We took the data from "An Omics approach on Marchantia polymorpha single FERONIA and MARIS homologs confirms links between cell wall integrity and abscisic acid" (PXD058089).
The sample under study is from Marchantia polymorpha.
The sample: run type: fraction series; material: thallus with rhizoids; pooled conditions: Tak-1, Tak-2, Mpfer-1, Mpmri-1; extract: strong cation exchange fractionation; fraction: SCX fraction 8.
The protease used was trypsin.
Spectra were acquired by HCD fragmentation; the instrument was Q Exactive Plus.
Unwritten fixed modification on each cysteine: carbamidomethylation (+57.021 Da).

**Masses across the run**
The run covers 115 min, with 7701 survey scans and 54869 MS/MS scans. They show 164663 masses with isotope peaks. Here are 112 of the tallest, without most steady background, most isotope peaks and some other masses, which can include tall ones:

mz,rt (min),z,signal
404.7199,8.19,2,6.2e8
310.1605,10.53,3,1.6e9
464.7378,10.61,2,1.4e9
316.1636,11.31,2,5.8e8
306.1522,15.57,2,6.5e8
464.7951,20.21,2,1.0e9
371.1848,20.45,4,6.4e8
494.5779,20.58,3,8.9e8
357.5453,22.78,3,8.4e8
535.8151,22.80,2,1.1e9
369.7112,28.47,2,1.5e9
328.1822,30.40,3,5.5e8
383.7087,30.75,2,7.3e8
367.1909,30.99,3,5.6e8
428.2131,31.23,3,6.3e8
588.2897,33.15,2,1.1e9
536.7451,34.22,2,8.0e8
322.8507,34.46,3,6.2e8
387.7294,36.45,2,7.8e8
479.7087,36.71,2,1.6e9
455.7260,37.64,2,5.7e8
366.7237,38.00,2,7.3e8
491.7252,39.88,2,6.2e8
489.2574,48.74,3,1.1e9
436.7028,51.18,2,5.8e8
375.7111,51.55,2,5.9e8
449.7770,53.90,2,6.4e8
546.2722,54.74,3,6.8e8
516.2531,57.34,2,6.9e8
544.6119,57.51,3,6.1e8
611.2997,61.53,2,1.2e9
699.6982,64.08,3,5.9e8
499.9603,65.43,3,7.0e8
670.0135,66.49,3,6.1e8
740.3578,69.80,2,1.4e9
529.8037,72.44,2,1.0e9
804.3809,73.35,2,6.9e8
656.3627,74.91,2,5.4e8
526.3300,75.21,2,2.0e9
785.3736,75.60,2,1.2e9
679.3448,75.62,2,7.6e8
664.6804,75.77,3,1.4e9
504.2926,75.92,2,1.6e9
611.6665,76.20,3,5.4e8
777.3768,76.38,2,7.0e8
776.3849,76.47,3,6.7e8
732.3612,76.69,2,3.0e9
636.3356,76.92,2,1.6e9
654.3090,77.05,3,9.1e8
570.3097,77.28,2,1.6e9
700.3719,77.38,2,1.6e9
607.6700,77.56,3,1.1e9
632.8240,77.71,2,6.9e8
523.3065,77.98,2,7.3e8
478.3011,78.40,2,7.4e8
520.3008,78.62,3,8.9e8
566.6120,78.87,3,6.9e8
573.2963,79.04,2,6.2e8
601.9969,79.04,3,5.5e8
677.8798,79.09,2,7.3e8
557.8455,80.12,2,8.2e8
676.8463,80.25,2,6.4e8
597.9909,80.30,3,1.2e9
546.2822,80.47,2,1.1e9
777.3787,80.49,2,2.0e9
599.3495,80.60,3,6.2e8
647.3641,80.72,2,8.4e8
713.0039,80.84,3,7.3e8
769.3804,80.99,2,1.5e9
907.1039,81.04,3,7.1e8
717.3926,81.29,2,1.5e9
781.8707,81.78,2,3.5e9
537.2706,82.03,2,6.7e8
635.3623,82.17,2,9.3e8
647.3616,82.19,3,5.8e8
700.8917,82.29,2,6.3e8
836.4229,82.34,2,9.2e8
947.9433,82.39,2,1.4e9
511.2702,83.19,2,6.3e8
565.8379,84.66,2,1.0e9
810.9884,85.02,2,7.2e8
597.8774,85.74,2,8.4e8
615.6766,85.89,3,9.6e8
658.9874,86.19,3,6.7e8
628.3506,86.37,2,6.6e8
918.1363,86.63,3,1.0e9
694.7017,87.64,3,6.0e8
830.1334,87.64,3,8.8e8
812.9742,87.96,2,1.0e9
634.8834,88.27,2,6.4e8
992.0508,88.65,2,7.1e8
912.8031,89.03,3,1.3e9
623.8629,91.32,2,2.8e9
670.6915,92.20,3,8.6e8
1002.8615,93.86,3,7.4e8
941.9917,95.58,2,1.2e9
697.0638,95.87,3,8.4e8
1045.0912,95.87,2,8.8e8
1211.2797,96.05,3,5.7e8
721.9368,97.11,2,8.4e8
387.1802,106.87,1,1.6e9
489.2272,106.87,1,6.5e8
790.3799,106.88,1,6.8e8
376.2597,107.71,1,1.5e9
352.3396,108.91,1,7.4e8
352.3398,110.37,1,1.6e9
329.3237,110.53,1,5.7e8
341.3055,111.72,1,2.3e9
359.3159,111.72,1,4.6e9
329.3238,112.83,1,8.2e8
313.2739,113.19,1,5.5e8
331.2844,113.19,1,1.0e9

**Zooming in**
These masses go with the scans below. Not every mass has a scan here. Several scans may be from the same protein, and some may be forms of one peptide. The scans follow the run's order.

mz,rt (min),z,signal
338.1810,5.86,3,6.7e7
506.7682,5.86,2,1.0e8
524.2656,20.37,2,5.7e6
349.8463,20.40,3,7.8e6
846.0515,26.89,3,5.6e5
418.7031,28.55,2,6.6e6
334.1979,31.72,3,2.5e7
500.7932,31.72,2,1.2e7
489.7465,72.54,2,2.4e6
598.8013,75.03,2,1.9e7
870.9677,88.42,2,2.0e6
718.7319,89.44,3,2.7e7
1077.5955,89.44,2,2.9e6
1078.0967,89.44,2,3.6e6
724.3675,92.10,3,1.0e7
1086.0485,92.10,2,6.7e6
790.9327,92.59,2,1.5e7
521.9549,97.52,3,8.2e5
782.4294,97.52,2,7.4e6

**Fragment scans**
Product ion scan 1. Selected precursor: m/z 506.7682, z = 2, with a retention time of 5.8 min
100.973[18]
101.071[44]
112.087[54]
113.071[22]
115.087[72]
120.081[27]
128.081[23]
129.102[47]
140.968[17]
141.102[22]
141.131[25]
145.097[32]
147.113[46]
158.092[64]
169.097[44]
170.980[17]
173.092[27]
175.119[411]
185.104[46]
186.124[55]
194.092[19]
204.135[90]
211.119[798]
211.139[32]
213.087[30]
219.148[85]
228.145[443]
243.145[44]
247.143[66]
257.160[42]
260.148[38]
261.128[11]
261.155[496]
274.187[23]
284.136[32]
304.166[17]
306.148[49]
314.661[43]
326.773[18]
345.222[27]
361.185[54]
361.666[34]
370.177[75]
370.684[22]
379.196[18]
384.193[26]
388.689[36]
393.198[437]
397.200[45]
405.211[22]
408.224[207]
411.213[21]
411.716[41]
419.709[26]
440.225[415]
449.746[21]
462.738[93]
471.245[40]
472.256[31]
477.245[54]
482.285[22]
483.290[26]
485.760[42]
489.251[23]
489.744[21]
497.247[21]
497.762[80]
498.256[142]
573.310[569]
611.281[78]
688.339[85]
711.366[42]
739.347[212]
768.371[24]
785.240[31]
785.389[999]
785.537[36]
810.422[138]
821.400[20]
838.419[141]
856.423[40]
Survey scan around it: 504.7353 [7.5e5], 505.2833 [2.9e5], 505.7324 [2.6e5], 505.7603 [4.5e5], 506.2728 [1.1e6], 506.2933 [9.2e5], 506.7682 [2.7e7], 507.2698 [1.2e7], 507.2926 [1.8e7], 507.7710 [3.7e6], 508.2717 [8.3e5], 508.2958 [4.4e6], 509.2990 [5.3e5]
Putative peptide: ARPDGNQVR
Confidence: 0.99
Identified fragments: 175.12 [y1] | 274.19 [y2] | 573.31 [y5] | 688.34 [y6] | 785.39 [y7] | 393.20 [y7 2+] | 471.25 [y8 2+] | 228.15 [b2] | 440.23 [b4] | 497.25 [b5] | 306.15 [b6 2+] | 739.35 [b7] | 370.18 [b7 2+] | 838.42 [b8] | 419.71 [b8 2+] | 158.09 [y1-NH3] | 257.16 [y2-NH3] | 384.19 [y7-H2O 2+] | 462.74 [y8-NH3 2+] | 211.12 [b2-NH3] | 361.67 [b7-NH3 2+] | 810.42 [a8] | 497.76 [precursor-H2O 2+] | 498.26 [precursor-NH3 2+] | 213.09 [int PD] | 611.28 [int PDGNQV] | 101.07 [imm(Q)] | 112.09 [imm(R-NH3)]

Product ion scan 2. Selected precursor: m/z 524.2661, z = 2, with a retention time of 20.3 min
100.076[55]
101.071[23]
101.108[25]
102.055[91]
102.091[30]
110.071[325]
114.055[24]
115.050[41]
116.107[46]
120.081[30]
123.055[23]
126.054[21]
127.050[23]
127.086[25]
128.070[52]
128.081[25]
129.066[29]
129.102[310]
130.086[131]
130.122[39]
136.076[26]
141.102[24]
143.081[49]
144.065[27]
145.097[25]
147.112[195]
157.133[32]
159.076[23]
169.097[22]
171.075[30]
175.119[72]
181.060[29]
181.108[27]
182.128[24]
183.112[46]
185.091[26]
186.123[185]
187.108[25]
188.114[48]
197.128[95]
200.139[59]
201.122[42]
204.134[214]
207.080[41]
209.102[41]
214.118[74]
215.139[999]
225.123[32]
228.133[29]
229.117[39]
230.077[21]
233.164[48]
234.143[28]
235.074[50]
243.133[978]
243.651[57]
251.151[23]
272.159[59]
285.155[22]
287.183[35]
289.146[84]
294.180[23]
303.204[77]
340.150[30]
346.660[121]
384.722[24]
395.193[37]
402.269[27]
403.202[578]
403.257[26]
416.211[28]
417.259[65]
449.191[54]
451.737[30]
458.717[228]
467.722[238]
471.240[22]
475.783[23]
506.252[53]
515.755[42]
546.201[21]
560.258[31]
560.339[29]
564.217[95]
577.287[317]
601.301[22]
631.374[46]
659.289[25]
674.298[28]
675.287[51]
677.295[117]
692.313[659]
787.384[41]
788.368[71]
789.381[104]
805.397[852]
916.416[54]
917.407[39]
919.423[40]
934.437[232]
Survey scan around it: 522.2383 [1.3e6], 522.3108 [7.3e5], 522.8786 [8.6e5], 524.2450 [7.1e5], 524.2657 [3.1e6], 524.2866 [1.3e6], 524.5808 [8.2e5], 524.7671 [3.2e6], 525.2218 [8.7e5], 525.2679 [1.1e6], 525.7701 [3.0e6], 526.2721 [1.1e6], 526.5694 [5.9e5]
Putative peptide: LEIDCNRK
Confidence: 0.99
Identified fragments: 147.11 [y1] | 417.26 [y3] | 577.29 [y4] | 289.15 [y4 2+] | 692.31 [y5] | 346.66 [y5 2+] | 805.40 [y6] | 403.20 [y6 2+] | 934.44 [y7] | 467.72 [y7 2+] | 243.13 [b2] | 471.24 [b4] | 129.10 [y1-H2O] | 130.09 [y1-NH3] | 560.26 [y4-NH3] | 674.30 [y5-H2O] | 675.29 [y5-NH3] | 787.38 [y6-H2O] | 788.37 [y6-NH3] | 917.41 [y7-NH3] | 458.72 [y7-H2O 2+] | 225.12 [b2-H2O] | 215.14 [a2] | 515.76 [precursor-NH3 2+] | 201.12 [int ID-CO] | 229.12 [int ID] | 101.11 [imm(K)] | 102.06 [imm(E)]

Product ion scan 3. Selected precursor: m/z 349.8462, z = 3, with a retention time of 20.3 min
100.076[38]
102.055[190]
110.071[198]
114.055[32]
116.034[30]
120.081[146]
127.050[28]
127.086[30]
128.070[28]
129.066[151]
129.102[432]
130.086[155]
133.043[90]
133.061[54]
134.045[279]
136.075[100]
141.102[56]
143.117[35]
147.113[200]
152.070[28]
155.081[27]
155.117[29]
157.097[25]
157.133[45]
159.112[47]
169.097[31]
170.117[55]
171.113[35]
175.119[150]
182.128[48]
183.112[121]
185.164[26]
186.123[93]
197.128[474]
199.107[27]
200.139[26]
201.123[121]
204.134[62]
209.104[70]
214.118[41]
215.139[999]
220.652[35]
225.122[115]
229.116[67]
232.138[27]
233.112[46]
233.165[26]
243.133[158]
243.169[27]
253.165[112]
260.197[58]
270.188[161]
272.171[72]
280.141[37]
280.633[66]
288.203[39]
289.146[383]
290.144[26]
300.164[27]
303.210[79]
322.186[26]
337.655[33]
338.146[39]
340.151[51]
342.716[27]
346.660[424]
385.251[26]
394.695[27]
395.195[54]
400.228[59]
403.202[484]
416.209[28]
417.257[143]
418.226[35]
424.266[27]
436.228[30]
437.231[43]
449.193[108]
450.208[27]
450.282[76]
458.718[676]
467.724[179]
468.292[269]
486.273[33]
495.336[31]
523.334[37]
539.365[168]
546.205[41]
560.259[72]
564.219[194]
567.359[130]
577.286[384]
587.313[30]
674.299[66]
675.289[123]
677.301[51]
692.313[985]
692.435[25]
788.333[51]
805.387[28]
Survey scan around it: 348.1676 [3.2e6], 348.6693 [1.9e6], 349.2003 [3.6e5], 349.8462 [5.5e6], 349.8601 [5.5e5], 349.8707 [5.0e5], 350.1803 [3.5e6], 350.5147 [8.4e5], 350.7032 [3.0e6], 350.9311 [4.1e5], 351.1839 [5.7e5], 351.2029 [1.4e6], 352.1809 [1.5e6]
Same neutral mass as scan 2, at another charge and at about the same time. Shared peaks include that scan's y1, y3, y4, y4 2+, y5, y5 2+, y6 2+ and y7 2+.
Putative peptide: LEIDCNRK
Confidence: 0.99
Identified fragments: 147.11 [y1] | 303.21 [y2] | 417.26 [y3] | 577.29 [y4] | 289.15 [y4 2+] | 692.31 [y5] | 346.66 [y5 2+] | 403.20 [y6 2+] | 467.72 [y7 2+] | 243.13 [b2] | 129.10 [y1-H2O] | 130.09 [y1-NH3] | 400.23 [y3-NH3] | 560.26 [y4-NH3] | 280.63 [y4-NH3 2+] | 674.30 [y5-H2O] | 675.29 [y5-NH3] | 337.66 [y5-H2O 2+] | 338.15 [y5-NH3 2+] | 458.72 [y7-H2O 2+] | 225.12 [b2-H2O] | 215.14 [a2] | 201.12 [int ID-CO] | 229.12 [int ID] | 546.21 [int DCNR] | 102.06 [imm(E)] | 133.04 [imm(C(cam))]

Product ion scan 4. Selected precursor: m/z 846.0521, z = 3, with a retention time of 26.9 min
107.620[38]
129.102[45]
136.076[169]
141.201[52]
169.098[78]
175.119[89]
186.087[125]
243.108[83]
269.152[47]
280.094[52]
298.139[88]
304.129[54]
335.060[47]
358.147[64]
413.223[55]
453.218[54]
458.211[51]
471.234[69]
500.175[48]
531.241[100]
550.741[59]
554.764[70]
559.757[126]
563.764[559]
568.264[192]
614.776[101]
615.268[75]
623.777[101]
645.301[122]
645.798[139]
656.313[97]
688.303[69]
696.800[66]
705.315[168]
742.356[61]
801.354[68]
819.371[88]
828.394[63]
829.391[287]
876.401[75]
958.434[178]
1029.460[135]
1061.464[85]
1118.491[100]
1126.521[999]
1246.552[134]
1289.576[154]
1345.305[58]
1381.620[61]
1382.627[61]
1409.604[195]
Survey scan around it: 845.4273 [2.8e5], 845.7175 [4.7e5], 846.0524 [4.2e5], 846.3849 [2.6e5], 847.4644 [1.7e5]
Putative peptide: not identified

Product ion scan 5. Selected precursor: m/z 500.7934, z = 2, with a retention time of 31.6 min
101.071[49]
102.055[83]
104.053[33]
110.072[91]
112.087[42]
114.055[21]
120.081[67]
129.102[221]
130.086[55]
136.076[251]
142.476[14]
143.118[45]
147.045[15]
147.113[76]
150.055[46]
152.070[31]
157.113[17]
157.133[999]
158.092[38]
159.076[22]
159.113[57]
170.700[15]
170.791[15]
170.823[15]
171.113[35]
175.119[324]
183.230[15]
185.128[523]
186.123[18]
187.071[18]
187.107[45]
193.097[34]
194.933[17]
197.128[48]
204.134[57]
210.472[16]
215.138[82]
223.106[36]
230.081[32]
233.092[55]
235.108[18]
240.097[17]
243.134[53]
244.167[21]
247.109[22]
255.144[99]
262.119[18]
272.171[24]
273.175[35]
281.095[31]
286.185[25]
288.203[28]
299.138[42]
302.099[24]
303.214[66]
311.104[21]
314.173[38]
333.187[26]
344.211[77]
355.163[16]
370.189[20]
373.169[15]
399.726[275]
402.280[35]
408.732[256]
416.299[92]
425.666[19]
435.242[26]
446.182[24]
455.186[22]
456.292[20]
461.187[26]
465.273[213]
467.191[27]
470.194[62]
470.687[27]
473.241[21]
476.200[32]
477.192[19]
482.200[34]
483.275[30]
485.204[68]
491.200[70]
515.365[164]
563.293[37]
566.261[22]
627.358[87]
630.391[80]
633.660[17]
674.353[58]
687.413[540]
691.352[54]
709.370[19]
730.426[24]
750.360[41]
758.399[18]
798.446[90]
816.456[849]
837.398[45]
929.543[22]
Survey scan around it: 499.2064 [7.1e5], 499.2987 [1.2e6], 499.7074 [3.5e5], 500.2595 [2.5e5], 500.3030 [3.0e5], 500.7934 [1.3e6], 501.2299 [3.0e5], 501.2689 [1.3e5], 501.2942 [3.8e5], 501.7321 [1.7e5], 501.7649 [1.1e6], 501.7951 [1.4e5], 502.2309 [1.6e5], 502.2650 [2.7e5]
Putative peptide: ALEGDVIKR
Confidence: 0.99
Identified fragments: 175.12 [y1] | 303.21 [y2] | 416.30 [y3] | 515.37 [y4] | 630.39 [y5] | 687.41 [y6] | 344.21 [y6 2+] | 816.46 [y7] | 408.73 [y7 2+] | 929.54 [y8] | 465.27 [y8 2+] | 185.13 [b2] | 314.17 [b3] | 158.09 [y1-NH3] | 286.19 [y2-NH3] | 798.45 [y7-H2O] | 399.73 [y7-H2O 2+] | 157.13 [a2] | 159.08 [int EG-CO] | 187.07 [int EG] | 215.14 [int LE-CO] | 243.13 [int LE] | 302.10 [int EGD] | 102.06 [imm(E)] | 112.09 [imm(R-NH3)]

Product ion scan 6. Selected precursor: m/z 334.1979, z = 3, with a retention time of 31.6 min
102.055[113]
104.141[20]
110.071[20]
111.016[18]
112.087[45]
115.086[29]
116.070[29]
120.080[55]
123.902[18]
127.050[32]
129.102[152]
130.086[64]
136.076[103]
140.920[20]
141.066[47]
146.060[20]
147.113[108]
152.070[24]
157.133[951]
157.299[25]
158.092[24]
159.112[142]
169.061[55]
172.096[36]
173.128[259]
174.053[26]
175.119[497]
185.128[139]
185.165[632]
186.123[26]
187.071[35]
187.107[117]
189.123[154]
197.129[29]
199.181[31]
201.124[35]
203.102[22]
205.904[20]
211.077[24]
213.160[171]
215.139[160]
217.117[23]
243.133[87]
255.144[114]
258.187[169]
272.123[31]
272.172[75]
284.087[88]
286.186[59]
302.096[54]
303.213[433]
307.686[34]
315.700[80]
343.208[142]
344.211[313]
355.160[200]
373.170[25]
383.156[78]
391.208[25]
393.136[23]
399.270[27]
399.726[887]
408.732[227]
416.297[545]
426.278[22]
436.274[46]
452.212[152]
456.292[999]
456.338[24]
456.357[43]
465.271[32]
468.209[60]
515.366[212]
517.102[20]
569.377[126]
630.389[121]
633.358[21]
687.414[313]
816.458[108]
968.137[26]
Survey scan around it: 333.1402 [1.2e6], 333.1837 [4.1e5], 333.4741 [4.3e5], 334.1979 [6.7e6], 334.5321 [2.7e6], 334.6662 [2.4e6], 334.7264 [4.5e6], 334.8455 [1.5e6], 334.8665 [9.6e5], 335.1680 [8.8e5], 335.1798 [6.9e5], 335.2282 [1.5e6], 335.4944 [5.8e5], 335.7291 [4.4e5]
Same neutral mass as scan 5, in a different charge state and at about the same time. Shared peaks include scan 5's y3, y4, y5, y6, y6 2+, y7, y7 2+ and y8 2+.
Putative peptide: ALEGDVIKR
Confidence: 0.99
Identified fragments: 175.12 [y1] | 303.21 [y2] | 416.30 [y3] | 515.37 [y4] | 258.19 [y4 2+] | 630.39 [y5] | 315.70 [y5 2+] | 687.41 [y6] | 344.21 [y6 2+] | 816.46 [y7] | 408.73 [y7 2+] | 465.27 [y8 2+] | 185.13 [b2] | 158.09 [y1-NH3] | 286.19 [y2-NH3] | 399.27 [y3-NH3] | 399.73 [y7-H2O 2+] | 468.21 [b5-H2O] | 157.13 [a2] | 169.06 [int EG-H2O] | 185.17 [int VI-CO] | 187.07 [int EG] | 213.16 [int VI] | 215.14 [int LE-CO] | 243.13 [int LE] | 272.12 [int GDV] | 284.09 [int EGD-H2O] | 302.10 [int EGD] | 102.06 [imm(E)] | 112.09 [imm(R-NH3)]

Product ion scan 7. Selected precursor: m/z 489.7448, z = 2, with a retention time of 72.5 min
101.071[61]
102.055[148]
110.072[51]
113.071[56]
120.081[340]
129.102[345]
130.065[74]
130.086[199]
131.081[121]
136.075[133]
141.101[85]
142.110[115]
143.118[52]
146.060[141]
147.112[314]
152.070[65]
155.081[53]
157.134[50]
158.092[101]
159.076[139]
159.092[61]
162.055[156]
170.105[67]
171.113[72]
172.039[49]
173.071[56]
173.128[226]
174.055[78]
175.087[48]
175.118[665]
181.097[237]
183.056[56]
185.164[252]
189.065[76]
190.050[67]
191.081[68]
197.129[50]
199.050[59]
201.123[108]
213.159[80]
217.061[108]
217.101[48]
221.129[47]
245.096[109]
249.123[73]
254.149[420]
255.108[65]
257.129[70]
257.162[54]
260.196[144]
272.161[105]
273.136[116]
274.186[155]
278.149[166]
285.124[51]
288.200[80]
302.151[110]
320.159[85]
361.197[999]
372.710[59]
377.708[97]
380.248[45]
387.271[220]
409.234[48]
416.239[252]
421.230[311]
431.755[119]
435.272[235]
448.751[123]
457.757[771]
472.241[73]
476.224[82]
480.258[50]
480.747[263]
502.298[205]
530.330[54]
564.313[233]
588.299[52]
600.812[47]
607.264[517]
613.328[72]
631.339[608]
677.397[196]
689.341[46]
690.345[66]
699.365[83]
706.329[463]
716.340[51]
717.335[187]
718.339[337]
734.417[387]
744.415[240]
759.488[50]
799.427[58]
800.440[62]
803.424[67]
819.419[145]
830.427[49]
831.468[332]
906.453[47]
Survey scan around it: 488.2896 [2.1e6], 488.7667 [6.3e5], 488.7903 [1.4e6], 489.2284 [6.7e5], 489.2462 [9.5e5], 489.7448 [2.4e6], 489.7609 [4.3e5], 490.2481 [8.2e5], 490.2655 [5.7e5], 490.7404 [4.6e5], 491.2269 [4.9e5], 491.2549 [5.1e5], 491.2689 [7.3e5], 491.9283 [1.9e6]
Putative peptide: ASLVMDWR picked at isotope +1
Confidence: 0.90
Identified fragments: 175.12 [y1] | 361.20 [y2] | 476.22 [y3] | 607.26 [y4] | 706.33 [y5] | 819.42 [y6] | 906.45 [y7] | 159.08 [b2] | 272.16 [b3] | 158.09 [y1-NH3] | 254.15 [b3-H2O] | 131.08 [a2] | 159.09 [imm(W)]

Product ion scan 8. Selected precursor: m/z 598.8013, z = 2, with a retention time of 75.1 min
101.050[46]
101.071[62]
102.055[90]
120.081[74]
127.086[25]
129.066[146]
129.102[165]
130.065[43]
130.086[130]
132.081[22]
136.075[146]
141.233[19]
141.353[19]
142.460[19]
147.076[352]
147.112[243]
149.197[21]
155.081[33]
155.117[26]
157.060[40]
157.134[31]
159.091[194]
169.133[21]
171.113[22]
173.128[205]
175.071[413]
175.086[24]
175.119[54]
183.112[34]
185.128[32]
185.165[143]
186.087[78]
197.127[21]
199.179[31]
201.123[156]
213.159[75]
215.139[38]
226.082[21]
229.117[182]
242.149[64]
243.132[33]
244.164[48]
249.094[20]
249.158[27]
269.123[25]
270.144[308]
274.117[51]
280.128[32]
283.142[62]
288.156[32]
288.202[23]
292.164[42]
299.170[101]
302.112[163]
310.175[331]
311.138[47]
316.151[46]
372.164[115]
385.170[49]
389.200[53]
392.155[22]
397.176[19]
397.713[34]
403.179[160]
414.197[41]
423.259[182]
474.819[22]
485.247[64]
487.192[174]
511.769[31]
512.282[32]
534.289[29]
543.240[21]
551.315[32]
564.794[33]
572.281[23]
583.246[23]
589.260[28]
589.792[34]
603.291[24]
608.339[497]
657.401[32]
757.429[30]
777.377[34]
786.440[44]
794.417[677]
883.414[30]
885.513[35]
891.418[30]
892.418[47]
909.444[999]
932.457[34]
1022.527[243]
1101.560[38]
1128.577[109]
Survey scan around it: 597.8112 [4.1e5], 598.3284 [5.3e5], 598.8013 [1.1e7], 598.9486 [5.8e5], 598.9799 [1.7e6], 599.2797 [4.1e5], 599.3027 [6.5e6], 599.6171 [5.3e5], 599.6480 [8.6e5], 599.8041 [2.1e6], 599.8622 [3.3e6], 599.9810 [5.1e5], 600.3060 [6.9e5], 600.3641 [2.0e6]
Putative peptide: SSIDWGQIYK
Confidence: 0.99
Identified fragments: 147.11 [y1] | 310.18 [y2] | 423.26 [y3] | 551.32 [y4] | 608.34 [y5] | 794.42 [y6] | 397.71 [y6 2+] | 909.44 [y7] | 1022.53 [y8] | 511.77 [y8 2+] | 175.07 [b2] | 288.16 [b3] | 403.18 [b4] | 589.26 [b5] | 129.10 [y1-H2O] | 130.09 [y1-NH3] | 292.16 [y2-H2O] | 534.29 [y4-NH3] | 389.20 [y6-NH3 2+] | 892.42 [y7-NH3] | 157.06 [b2-H2O] | 270.14 [b3-H2O] | 385.17 [b4-H2O] | 147.08 [a2] | 589.79 [precursor-H2O 2+] | 173.13 [int SI-CO] | 183.11 [int SI-H2O] | 186.09 [int GQ] | 201.12 [int SI] | 229.12 [int ID] | 242.15 [int QI] | 274.12 [int DW-CO] | 299.17 [int GQI] | 302.11 [int DW] | 316.15 [int SID] | 372.16 [int WGQ] | 485.25 [int WGQI] | 487.19 [int DWGQ] | 101.07 [imm(Q)] | 136.08 [imm(Y)] | 159.09 [imm(W)]

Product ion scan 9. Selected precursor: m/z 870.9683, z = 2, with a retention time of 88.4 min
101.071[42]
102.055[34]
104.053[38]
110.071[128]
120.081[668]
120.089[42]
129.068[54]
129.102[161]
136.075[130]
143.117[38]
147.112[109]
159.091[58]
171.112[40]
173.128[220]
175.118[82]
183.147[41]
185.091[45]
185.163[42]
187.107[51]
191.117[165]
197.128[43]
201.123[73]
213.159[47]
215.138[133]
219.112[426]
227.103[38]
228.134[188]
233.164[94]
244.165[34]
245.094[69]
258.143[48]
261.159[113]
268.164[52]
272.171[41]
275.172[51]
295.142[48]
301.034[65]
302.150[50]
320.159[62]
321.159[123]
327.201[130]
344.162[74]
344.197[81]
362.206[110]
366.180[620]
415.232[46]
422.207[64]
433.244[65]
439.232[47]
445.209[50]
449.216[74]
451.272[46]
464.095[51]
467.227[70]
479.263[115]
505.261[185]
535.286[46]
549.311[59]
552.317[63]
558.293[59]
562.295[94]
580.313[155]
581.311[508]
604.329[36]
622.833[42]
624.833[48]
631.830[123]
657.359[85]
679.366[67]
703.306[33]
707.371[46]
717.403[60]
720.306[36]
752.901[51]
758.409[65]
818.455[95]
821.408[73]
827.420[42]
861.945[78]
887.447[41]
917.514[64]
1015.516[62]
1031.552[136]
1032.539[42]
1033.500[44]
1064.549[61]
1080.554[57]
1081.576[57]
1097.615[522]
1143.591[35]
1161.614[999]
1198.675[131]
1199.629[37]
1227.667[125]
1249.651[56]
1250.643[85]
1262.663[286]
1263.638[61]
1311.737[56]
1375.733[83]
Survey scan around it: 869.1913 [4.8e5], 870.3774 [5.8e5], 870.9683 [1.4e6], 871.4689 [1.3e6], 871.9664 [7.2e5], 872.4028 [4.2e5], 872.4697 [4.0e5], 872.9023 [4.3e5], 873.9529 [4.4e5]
Putative peptide: AFFLTPM[+15.9949]VTLVTEQK
Confidence: 0.99
Identified fragments: 147.11 [y1] | 275.17 [y2] | 505.26 [y4] | 604.33 [y5] | 717.40 [y6] | 818.46 [y7] | 917.51 [y8] | 1064.55 [y9] | 1161.61 [y10] | 581.31 [y10 2+] | 1262.66 [y11] | 631.83 [y11 2+] | 1375.73 [y12] | 219.11 [b2] | 366.18 [b3] | 479.26 [b4] | 580.31 [b5] | 129.10 [y1-H2O] | 258.14 [y2-NH3] | 1097.62 [y10-CH4SO] | 1143.59 [y10-H2O] | 549.31 [y10-CH4SO 2+] | 622.83 [y11-H2O 2+] | 679.37 [y12-H2O 2+] | 752.90 [y13-H2O 2+] | 562.30 [b5-H2O] | 191.12 [a2] | 451.27 [a4] | 552.32 [a5] | 861.95 [precursor-H2O 2+] | 173.13 [int VT-CO] | 185.16 [int LV-CO] | 197.13 [int LT-H2O] | 201.12 [int VT] | 213.16 [int LV] | 215.14 [int LT] | 233.16 [int FL-CO] | 245.09 [int PM[+15.9949]] | 261.16 [int FL] | 295.14 [int FF] | 344.16 [int PM[+15.9949]V] | 344.20 [int FLT-H2O] | 362.21 [int FLT] | 445.21 [int TPM[+15.9949]V] | 558.29 [int PM[+15.9949]VTL] | 657.36 [int PM[+15.9949]VTLV] | 101.07 [imm(Q)] | 102.06 [imm(E)] | 104.05 [imm(M)] | 120.08 [imm(F)]

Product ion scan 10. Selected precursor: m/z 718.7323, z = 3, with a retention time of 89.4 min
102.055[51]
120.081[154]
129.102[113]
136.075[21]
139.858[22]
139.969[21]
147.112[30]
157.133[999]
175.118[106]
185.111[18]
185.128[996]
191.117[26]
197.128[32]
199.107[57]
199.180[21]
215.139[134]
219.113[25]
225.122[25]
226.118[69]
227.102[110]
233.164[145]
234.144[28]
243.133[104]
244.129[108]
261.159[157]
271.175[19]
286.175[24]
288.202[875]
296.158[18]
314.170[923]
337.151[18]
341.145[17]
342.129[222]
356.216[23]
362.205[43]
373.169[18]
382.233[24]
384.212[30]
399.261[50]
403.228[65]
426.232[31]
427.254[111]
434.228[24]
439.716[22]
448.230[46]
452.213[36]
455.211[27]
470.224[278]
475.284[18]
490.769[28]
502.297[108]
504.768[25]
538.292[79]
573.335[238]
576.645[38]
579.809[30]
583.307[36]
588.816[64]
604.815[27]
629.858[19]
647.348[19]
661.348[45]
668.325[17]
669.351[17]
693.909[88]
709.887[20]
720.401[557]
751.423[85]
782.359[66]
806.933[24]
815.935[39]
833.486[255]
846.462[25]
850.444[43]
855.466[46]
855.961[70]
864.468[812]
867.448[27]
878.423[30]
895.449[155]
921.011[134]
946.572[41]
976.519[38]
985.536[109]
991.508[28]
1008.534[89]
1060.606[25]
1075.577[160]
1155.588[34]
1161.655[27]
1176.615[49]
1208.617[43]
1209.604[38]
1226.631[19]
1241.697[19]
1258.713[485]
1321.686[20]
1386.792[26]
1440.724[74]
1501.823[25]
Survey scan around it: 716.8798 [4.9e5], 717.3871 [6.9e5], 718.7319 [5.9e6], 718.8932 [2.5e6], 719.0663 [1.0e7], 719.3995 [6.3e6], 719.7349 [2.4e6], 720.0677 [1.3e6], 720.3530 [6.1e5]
Putative peptide: AIELPEDKPTNLLFAVDIR
Confidence: 0.99
Identified fragments: 175.12 [y1] | 288.20 [y2] | 403.23 [y3] | 502.30 [y4] | 573.34 [y5] | 720.40 [y6] | 833.49 [y7] | 946.57 [y8] | 1060.61 [y9] | 1161.66 [y10] | 1258.71 [y11] | 629.86 [y11 2+] | 1386.79 [y12] | 693.91 [y12 2+] | 1501.82 [y13] | 751.42 [y13 2+] | 815.94 [y14 2+] | 864.47 [y15 2+] | 921.01 [y16 2+] | 985.54 [y17 2+] | 185.13 [b2] | 314.17 [b3] | 427.25 [b4] | 1208.62 [b11] | 604.82 [b11 2+] | 1321.69 [b12] | 661.35 [b12 2+] | 271.18 [y2-NH3] | 1241.70 [y11-NH3] | 806.93 [y14-H2O 2+] | 855.47 [y15-H2O 2+] | 855.96 [y15-NH3 2+] | 976.52 [y17-H2O 2+] | 296.16 [b3-H2O] | 157.13 [a2] | 286.18 [a3] | 399.26 [a4] | 191.12 [int FA-CO] | 199.11 [int PT] | 215.14 [int IE-CO] | 219.11 [int FA] | 225.12 [int IE-H2O] | 227.10 [int PE] | 233.16 [int LF-CO] | 243.13 [int IE] | 244.13 [int DK] | 261.16 [int LF] | 342.13 [int PED] | 356.22 [int IEL] | 373.17 [int EDK] | 426.23 [int PTNL] | 455.21 [int LPED] | 470.22 [int PEDK] | 668.33 [int PEDKPT] | 102.06 [imm(E)] | 120.08 [imm(F)]

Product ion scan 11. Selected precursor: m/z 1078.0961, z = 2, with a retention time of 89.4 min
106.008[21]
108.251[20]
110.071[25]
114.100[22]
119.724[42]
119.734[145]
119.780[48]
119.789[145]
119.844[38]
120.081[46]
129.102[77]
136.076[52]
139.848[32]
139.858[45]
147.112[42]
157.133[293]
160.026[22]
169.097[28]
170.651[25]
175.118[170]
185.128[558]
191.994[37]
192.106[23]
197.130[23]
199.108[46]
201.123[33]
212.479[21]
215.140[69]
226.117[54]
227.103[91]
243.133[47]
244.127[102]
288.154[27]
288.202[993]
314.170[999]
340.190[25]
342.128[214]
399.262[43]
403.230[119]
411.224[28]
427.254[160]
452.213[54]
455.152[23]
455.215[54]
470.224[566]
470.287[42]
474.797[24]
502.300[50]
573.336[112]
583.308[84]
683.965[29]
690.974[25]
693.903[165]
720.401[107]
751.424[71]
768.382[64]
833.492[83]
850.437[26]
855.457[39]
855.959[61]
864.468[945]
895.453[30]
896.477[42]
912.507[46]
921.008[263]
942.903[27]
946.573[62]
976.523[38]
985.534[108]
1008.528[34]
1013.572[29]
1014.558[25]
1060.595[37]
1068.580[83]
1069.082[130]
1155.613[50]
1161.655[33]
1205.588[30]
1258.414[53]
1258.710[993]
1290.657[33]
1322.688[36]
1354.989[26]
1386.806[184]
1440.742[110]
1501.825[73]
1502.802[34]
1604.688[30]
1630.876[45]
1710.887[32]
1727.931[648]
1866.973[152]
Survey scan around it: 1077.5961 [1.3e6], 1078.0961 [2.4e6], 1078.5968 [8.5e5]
Putative peptide: AIELPEDKPTNLLFAVDIR picked at isotope +1
Confidence: 0.99
Identified fragments: 175.12 [y1] | 288.20 [y2] | 403.23 [y3] | 502.30 [y4] | 573.34 [y5] | 720.40 [y6] | 833.49 [y7] | 946.57 [y8] | 1060.60 [y9] | 1161.66 [y10] | 1258.71 [y11] | 1386.81 [y12] | 693.90 [y12 2+] | 1501.83 [y13] | 751.42 [y13 2+] | 1630.88 [y14] | 1727.93 [y15] | 864.47 [y15 2+] | 921.01 [y16 2+] | 985.53 [y17 2+] | 185.13 [b2] | 314.17 [b3] | 427.25 [b4] | 768.38 [b7] | 896.48 [b8] | 1866.97 [b17] | 1710.89 [y15-NH3] | 855.46 [y15-H2O 2+] | 855.96 [y15-NH3 2+] | 912.51 [y16-NH3 2+] | 976.52 [y17-H2O 2+] | 157.13 [a2] | 399.26 [a4] | 1068.58 [precursor-H2O 2+] | 1069.08 [precursor-NH3 2+] | 199.11 [int PT] | 215.14 [int IE-CO] | 227.10 [int PE] | 243.13 [int IE] | 244.13 [int DK] | 342.13 [int PED] | 455.22 [int LPED] | 470.22 [int PEDK] | 120.08 [imm(F)]

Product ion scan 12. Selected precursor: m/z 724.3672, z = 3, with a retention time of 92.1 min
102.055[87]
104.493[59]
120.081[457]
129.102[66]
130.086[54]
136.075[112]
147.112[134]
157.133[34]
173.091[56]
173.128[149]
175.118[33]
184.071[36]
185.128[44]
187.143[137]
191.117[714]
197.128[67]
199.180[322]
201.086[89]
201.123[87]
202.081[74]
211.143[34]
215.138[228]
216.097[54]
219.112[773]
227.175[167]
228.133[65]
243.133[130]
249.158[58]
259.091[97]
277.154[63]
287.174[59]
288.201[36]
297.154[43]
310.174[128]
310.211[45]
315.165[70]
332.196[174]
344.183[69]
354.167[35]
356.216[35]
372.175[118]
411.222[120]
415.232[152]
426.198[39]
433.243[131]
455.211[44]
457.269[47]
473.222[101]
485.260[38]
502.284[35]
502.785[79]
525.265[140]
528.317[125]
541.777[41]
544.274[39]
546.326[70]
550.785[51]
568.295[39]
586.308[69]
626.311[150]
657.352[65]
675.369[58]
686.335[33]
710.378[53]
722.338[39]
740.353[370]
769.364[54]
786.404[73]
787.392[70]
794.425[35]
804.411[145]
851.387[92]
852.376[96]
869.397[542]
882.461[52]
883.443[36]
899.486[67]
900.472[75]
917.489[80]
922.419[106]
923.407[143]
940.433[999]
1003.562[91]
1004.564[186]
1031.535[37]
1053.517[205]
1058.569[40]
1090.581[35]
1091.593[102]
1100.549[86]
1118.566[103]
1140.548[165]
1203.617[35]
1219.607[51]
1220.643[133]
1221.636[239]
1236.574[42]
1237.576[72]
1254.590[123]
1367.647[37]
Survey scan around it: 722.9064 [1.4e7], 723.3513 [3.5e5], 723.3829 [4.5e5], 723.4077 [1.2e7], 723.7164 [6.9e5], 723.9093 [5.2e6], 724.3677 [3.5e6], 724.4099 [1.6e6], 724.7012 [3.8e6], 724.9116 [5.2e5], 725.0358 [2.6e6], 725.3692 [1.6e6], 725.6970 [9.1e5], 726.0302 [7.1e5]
Putative peptide: AFLTLEELNSLAENTNTYK
Confidence: 0.99
Identified fragments: 147.11 [y1] | 310.17 [y2] | 411.22 [y3] | 525.27 [y4] | 626.31 [y5] | 740.35 [y6] | 869.40 [y7] | 940.43 [y8] | 1053.52 [y9] | 1140.55 [y10] | 1254.59 [y11] | 219.11 [b2] | 332.20 [b3] | 433.24 [b4] | 546.33 [b5] | 675.37 [b6] | 804.41 [b7] | 917.49 [b8] | 1031.54 [b9] | 1118.57 [b10] | 129.10 [y1-H2O] | 130.09 [y1-NH3] | 722.34 [y6-H2O] | 851.39 [y7-H2O] | 852.38 [y7-NH3] | 426.20 [y7-H2O 2+] | 922.42 [y8-H2O] | 923.41 [y8-NH3] | 1236.57 [y11-H2O] | 415.23 [b4-H2O] | 528.32 [b5-H2O] | 657.35 [b6-H2O] | 786.40 [b7-H2O] | 899.49 [b8-H2O] | 1100.55 [b10-H2O] | 191.12 [a2] | 157.13 [int LA-CO] | 173.09 [int AE-CO] | 173.13 [int SL-CO] | 184.07 [int NS-H2O] | 185.13 [int LA] | 187.14 [int LT-CO] | 197.13 [int LT-H2O] | 201.09 [int AE] | 201.12 [int SL] | 202.08 [int NS] | 215.14 [int LT] | 216.10 [int NT] | 228.13 [int LN] | 243.13 [int LE] | 259.09 [int EE] | 297.15 [int LNS-H2O] | 315.17 [int LNS] | 344.18 [int TLE] | 354.17 [int LEE-H2O] | 372.18 [int LEE] | 473.22 [int TLEE] | 485.26 [int LEEL] | 102.06 [imm(E)] | 120.08 [imm(F)] | 136.08 [imm(Y)]

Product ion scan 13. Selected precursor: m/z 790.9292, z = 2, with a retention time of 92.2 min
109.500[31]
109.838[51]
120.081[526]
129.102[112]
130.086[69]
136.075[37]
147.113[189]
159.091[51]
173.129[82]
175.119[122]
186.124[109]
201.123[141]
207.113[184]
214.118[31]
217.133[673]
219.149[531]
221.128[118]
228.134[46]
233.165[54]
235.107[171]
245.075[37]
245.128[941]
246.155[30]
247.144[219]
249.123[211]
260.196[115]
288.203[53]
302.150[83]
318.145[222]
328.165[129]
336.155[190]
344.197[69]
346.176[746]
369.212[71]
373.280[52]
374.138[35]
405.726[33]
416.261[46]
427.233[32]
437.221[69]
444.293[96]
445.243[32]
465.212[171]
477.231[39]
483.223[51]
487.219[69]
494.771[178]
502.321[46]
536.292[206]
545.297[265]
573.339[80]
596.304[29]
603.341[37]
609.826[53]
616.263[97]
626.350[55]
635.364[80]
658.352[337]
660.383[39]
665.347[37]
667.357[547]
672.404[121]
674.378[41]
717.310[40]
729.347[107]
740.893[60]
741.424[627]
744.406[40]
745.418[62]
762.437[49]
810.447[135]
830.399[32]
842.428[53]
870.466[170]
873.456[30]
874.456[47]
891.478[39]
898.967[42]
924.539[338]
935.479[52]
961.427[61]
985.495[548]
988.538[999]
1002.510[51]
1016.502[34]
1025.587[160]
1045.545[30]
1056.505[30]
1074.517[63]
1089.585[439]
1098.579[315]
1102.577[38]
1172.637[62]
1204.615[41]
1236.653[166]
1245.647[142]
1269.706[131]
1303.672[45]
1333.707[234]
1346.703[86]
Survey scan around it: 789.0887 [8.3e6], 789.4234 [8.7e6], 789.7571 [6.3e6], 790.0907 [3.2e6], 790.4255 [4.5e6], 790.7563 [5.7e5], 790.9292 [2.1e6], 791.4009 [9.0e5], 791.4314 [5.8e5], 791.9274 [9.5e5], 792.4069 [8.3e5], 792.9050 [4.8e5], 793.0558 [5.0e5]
Putative peptide: VFPFTPEM[+15.9949]IEILK picked at isotope +1
Confidence: 0.99
Identified fragments: 147.11 [y1] | 260.20 [y2] | 373.28 [y3] | 502.32 [y4] | 762.44 [y6] | 891.48 [y7] | 988.54 [y8] | 494.77 [y8 2+] | 1089.59 [y9] | 545.30 [y9 2+] | 1236.65 [y10] | 1333.71 [y11] | 667.36 [y11 2+] | 740.89 [y12 2+] | 247.14 [b2] | 344.20 [b3] | 129.10 [y1-H2O] | 130.09 [y1-NH3] | 745.42 [y6-NH3] | 874.46 [y7-NH3] | 924.54 [y8-CH4SO] | 1025.59 [y9-CH4SO] | 536.29 [y9-H2O 2+] | 609.83 [y10-H2O 2+] | 1269.71 [y11-CH4SO] | 658.35 [y11-H2O 2+] | 219.15 [a2] | 328.17 [int PFT-H2O] | 346.18 [int PFT] | 374.14 [int PEM[+15.9949]] | 487.22 [int PEM[+15.9949]I] | 616.26 [int PEM[+15.9949]IE] | 729.35 [int PEM[+15.9949]IEI] | 120.08 [imm(F)]

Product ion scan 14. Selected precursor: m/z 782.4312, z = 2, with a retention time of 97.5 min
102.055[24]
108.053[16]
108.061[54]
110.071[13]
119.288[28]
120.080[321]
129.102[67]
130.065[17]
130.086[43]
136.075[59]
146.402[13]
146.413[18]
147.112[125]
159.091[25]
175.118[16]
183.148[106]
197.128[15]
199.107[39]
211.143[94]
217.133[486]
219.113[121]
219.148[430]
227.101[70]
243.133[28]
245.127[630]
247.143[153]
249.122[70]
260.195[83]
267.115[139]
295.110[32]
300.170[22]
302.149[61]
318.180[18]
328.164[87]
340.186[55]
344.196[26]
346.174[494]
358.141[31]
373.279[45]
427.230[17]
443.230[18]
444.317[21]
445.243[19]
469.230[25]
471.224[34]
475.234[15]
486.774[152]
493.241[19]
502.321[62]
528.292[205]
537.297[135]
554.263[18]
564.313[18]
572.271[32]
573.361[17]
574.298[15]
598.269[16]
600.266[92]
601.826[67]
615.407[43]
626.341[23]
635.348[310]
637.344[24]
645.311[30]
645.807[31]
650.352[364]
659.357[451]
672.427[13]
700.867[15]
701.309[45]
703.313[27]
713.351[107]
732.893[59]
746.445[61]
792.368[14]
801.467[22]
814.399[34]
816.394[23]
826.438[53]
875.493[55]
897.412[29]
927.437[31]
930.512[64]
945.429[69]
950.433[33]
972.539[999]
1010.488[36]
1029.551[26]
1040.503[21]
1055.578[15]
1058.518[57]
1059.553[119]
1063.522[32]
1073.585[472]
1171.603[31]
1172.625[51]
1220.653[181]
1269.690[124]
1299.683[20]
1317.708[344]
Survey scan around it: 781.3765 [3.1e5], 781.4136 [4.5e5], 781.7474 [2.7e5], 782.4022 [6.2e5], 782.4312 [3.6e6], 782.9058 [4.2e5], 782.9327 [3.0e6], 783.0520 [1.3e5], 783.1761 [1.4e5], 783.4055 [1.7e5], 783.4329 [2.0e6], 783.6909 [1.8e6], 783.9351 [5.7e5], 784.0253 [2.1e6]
Putative peptide: VFPFTPEMIEILK
Confidence: 0.99
Identified fragments: 147.11 [y1] | 260.20 [y2] | 373.28 [y3] | 502.32 [y4] | 615.41 [y5] | 746.45 [y6] | 875.49 [y7] | 972.54 [y8] | 486.77 [y8 2+] | 1073.59 [y9] | 537.30 [y9 2+] | 1220.65 [y10] | 1317.71 [y11] | 659.36 [y11 2+] | 732.89 [y12 2+] | 247.14 [b2] | 344.20 [b3] | 129.10 [y1-H2O] | 130.09 [y1-NH3] | 1055.58 [y9-H2O] | 528.29 [y9-H2O 2+] | 601.83 [y10-H2O 2+] | 650.35 [y11-H2O 2+] | 574.30 [b5-H2O] | 219.15 [a2] | 199.11 [int TP] | 217.13 [int FP-CO] | 227.10 [int PE] | 243.13 [int IE] | 245.13 [int FP] | 249.12 [int FT] | 328.16 [int PFT-H2O] | 346.17 [int PFT] | 358.14 [int PEM] | 443.23 [int PFTP] | 471.22 [int PEMI] | 493.24 [int FPFT] | 572.27 [int PFTPE] | 600.27 [int PEMIE] | 703.31 [int PFTPEM] | 713.35 [int PEMIEI] | 102.06 [imm(E)] | 120.08 [imm(F)]

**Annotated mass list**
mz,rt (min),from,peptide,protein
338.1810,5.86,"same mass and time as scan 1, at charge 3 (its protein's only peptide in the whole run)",ARPDGNQVR,Single-stranded DNA binding protein Ssb-like OB fold domain-containing protein (A0A176W285) (rests on one peptide)
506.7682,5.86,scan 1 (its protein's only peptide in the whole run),ARPDGNQVR,Single-stranded DNA binding protein Ssb-like OB fold domain-containing protein (A0A176W285) (rests on one peptide)
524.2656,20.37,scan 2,LEIDCNRK,Uncharacterized protein (A0A176WIN3)
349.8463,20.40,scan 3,LEIDCNRK,Uncharacterized protein (A0A176WIN3)
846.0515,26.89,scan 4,unlabelled,-
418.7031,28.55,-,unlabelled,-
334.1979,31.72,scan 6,ALEGDVIKR,Uncharacterized protein (A0A176WIN3)
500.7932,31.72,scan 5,ALEGDVIKR,Uncharacterized protein (A0A176WIN3)
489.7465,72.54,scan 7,ASLVMDWR picked at isotope +1,Lipid-binding serum glycoprotein C-terminal domain-containing protein (A0A176VR42)
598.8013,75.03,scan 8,SSIDWGQIYK,Uncharacterized protein (A0A176WIN3)
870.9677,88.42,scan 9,AFFLTPM[+15.9949]VTLVTEQK,Prefoldin subunit 1 (A0AAF6BF06)
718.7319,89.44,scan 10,AIELPEDKPTNLLFAVDIR,Uncharacterized protein (A0A176WIN3)
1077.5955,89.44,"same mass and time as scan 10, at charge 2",AIELPEDKPTNLLFAVDIR,Uncharacterized protein (A0A176WIN3)
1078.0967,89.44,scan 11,AIELPEDKPTNLLFAVDIR picked at isotope +1,Uncharacterized protein (A0A176WIN3)
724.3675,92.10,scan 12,AFLTLEELNSLAENTNTYK,Prefoldin subunit 1 (A0AAF6BF06)
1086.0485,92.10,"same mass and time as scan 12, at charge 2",AFLTLEELNSLAENTNTYK,Prefoldin subunit 1 (A0AAF6BF06)
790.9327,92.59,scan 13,VFPFTPEM[+15.9949]IEILK picked at isotope +1,Uncharacterized protein (A0A176WIN3)
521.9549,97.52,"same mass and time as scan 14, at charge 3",VFPFTPEMIEILK,Uncharacterized protein (A0A176WIN3)
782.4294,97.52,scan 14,VFPFTPEMIEILK,Uncharacterized protein (A0A176WIN3)

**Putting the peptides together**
- Scans 2, 3, 5, 6, 8, 10, 11, 13 and 14: 5 peptides of Uncharacterized protein (AXG93_3468s1000, A0A176WIN3). These scans cover residues 98-105, 255-267, 270-278, 296-314 and 368-377 of its 472 residues.
- Scans 9 and 12: 2 peptides of Prefoldin subunit 1 (Mp_5g04830, A0AAF6BF06). These scans cover residues 41-59 and 64-78 of its 129 residues.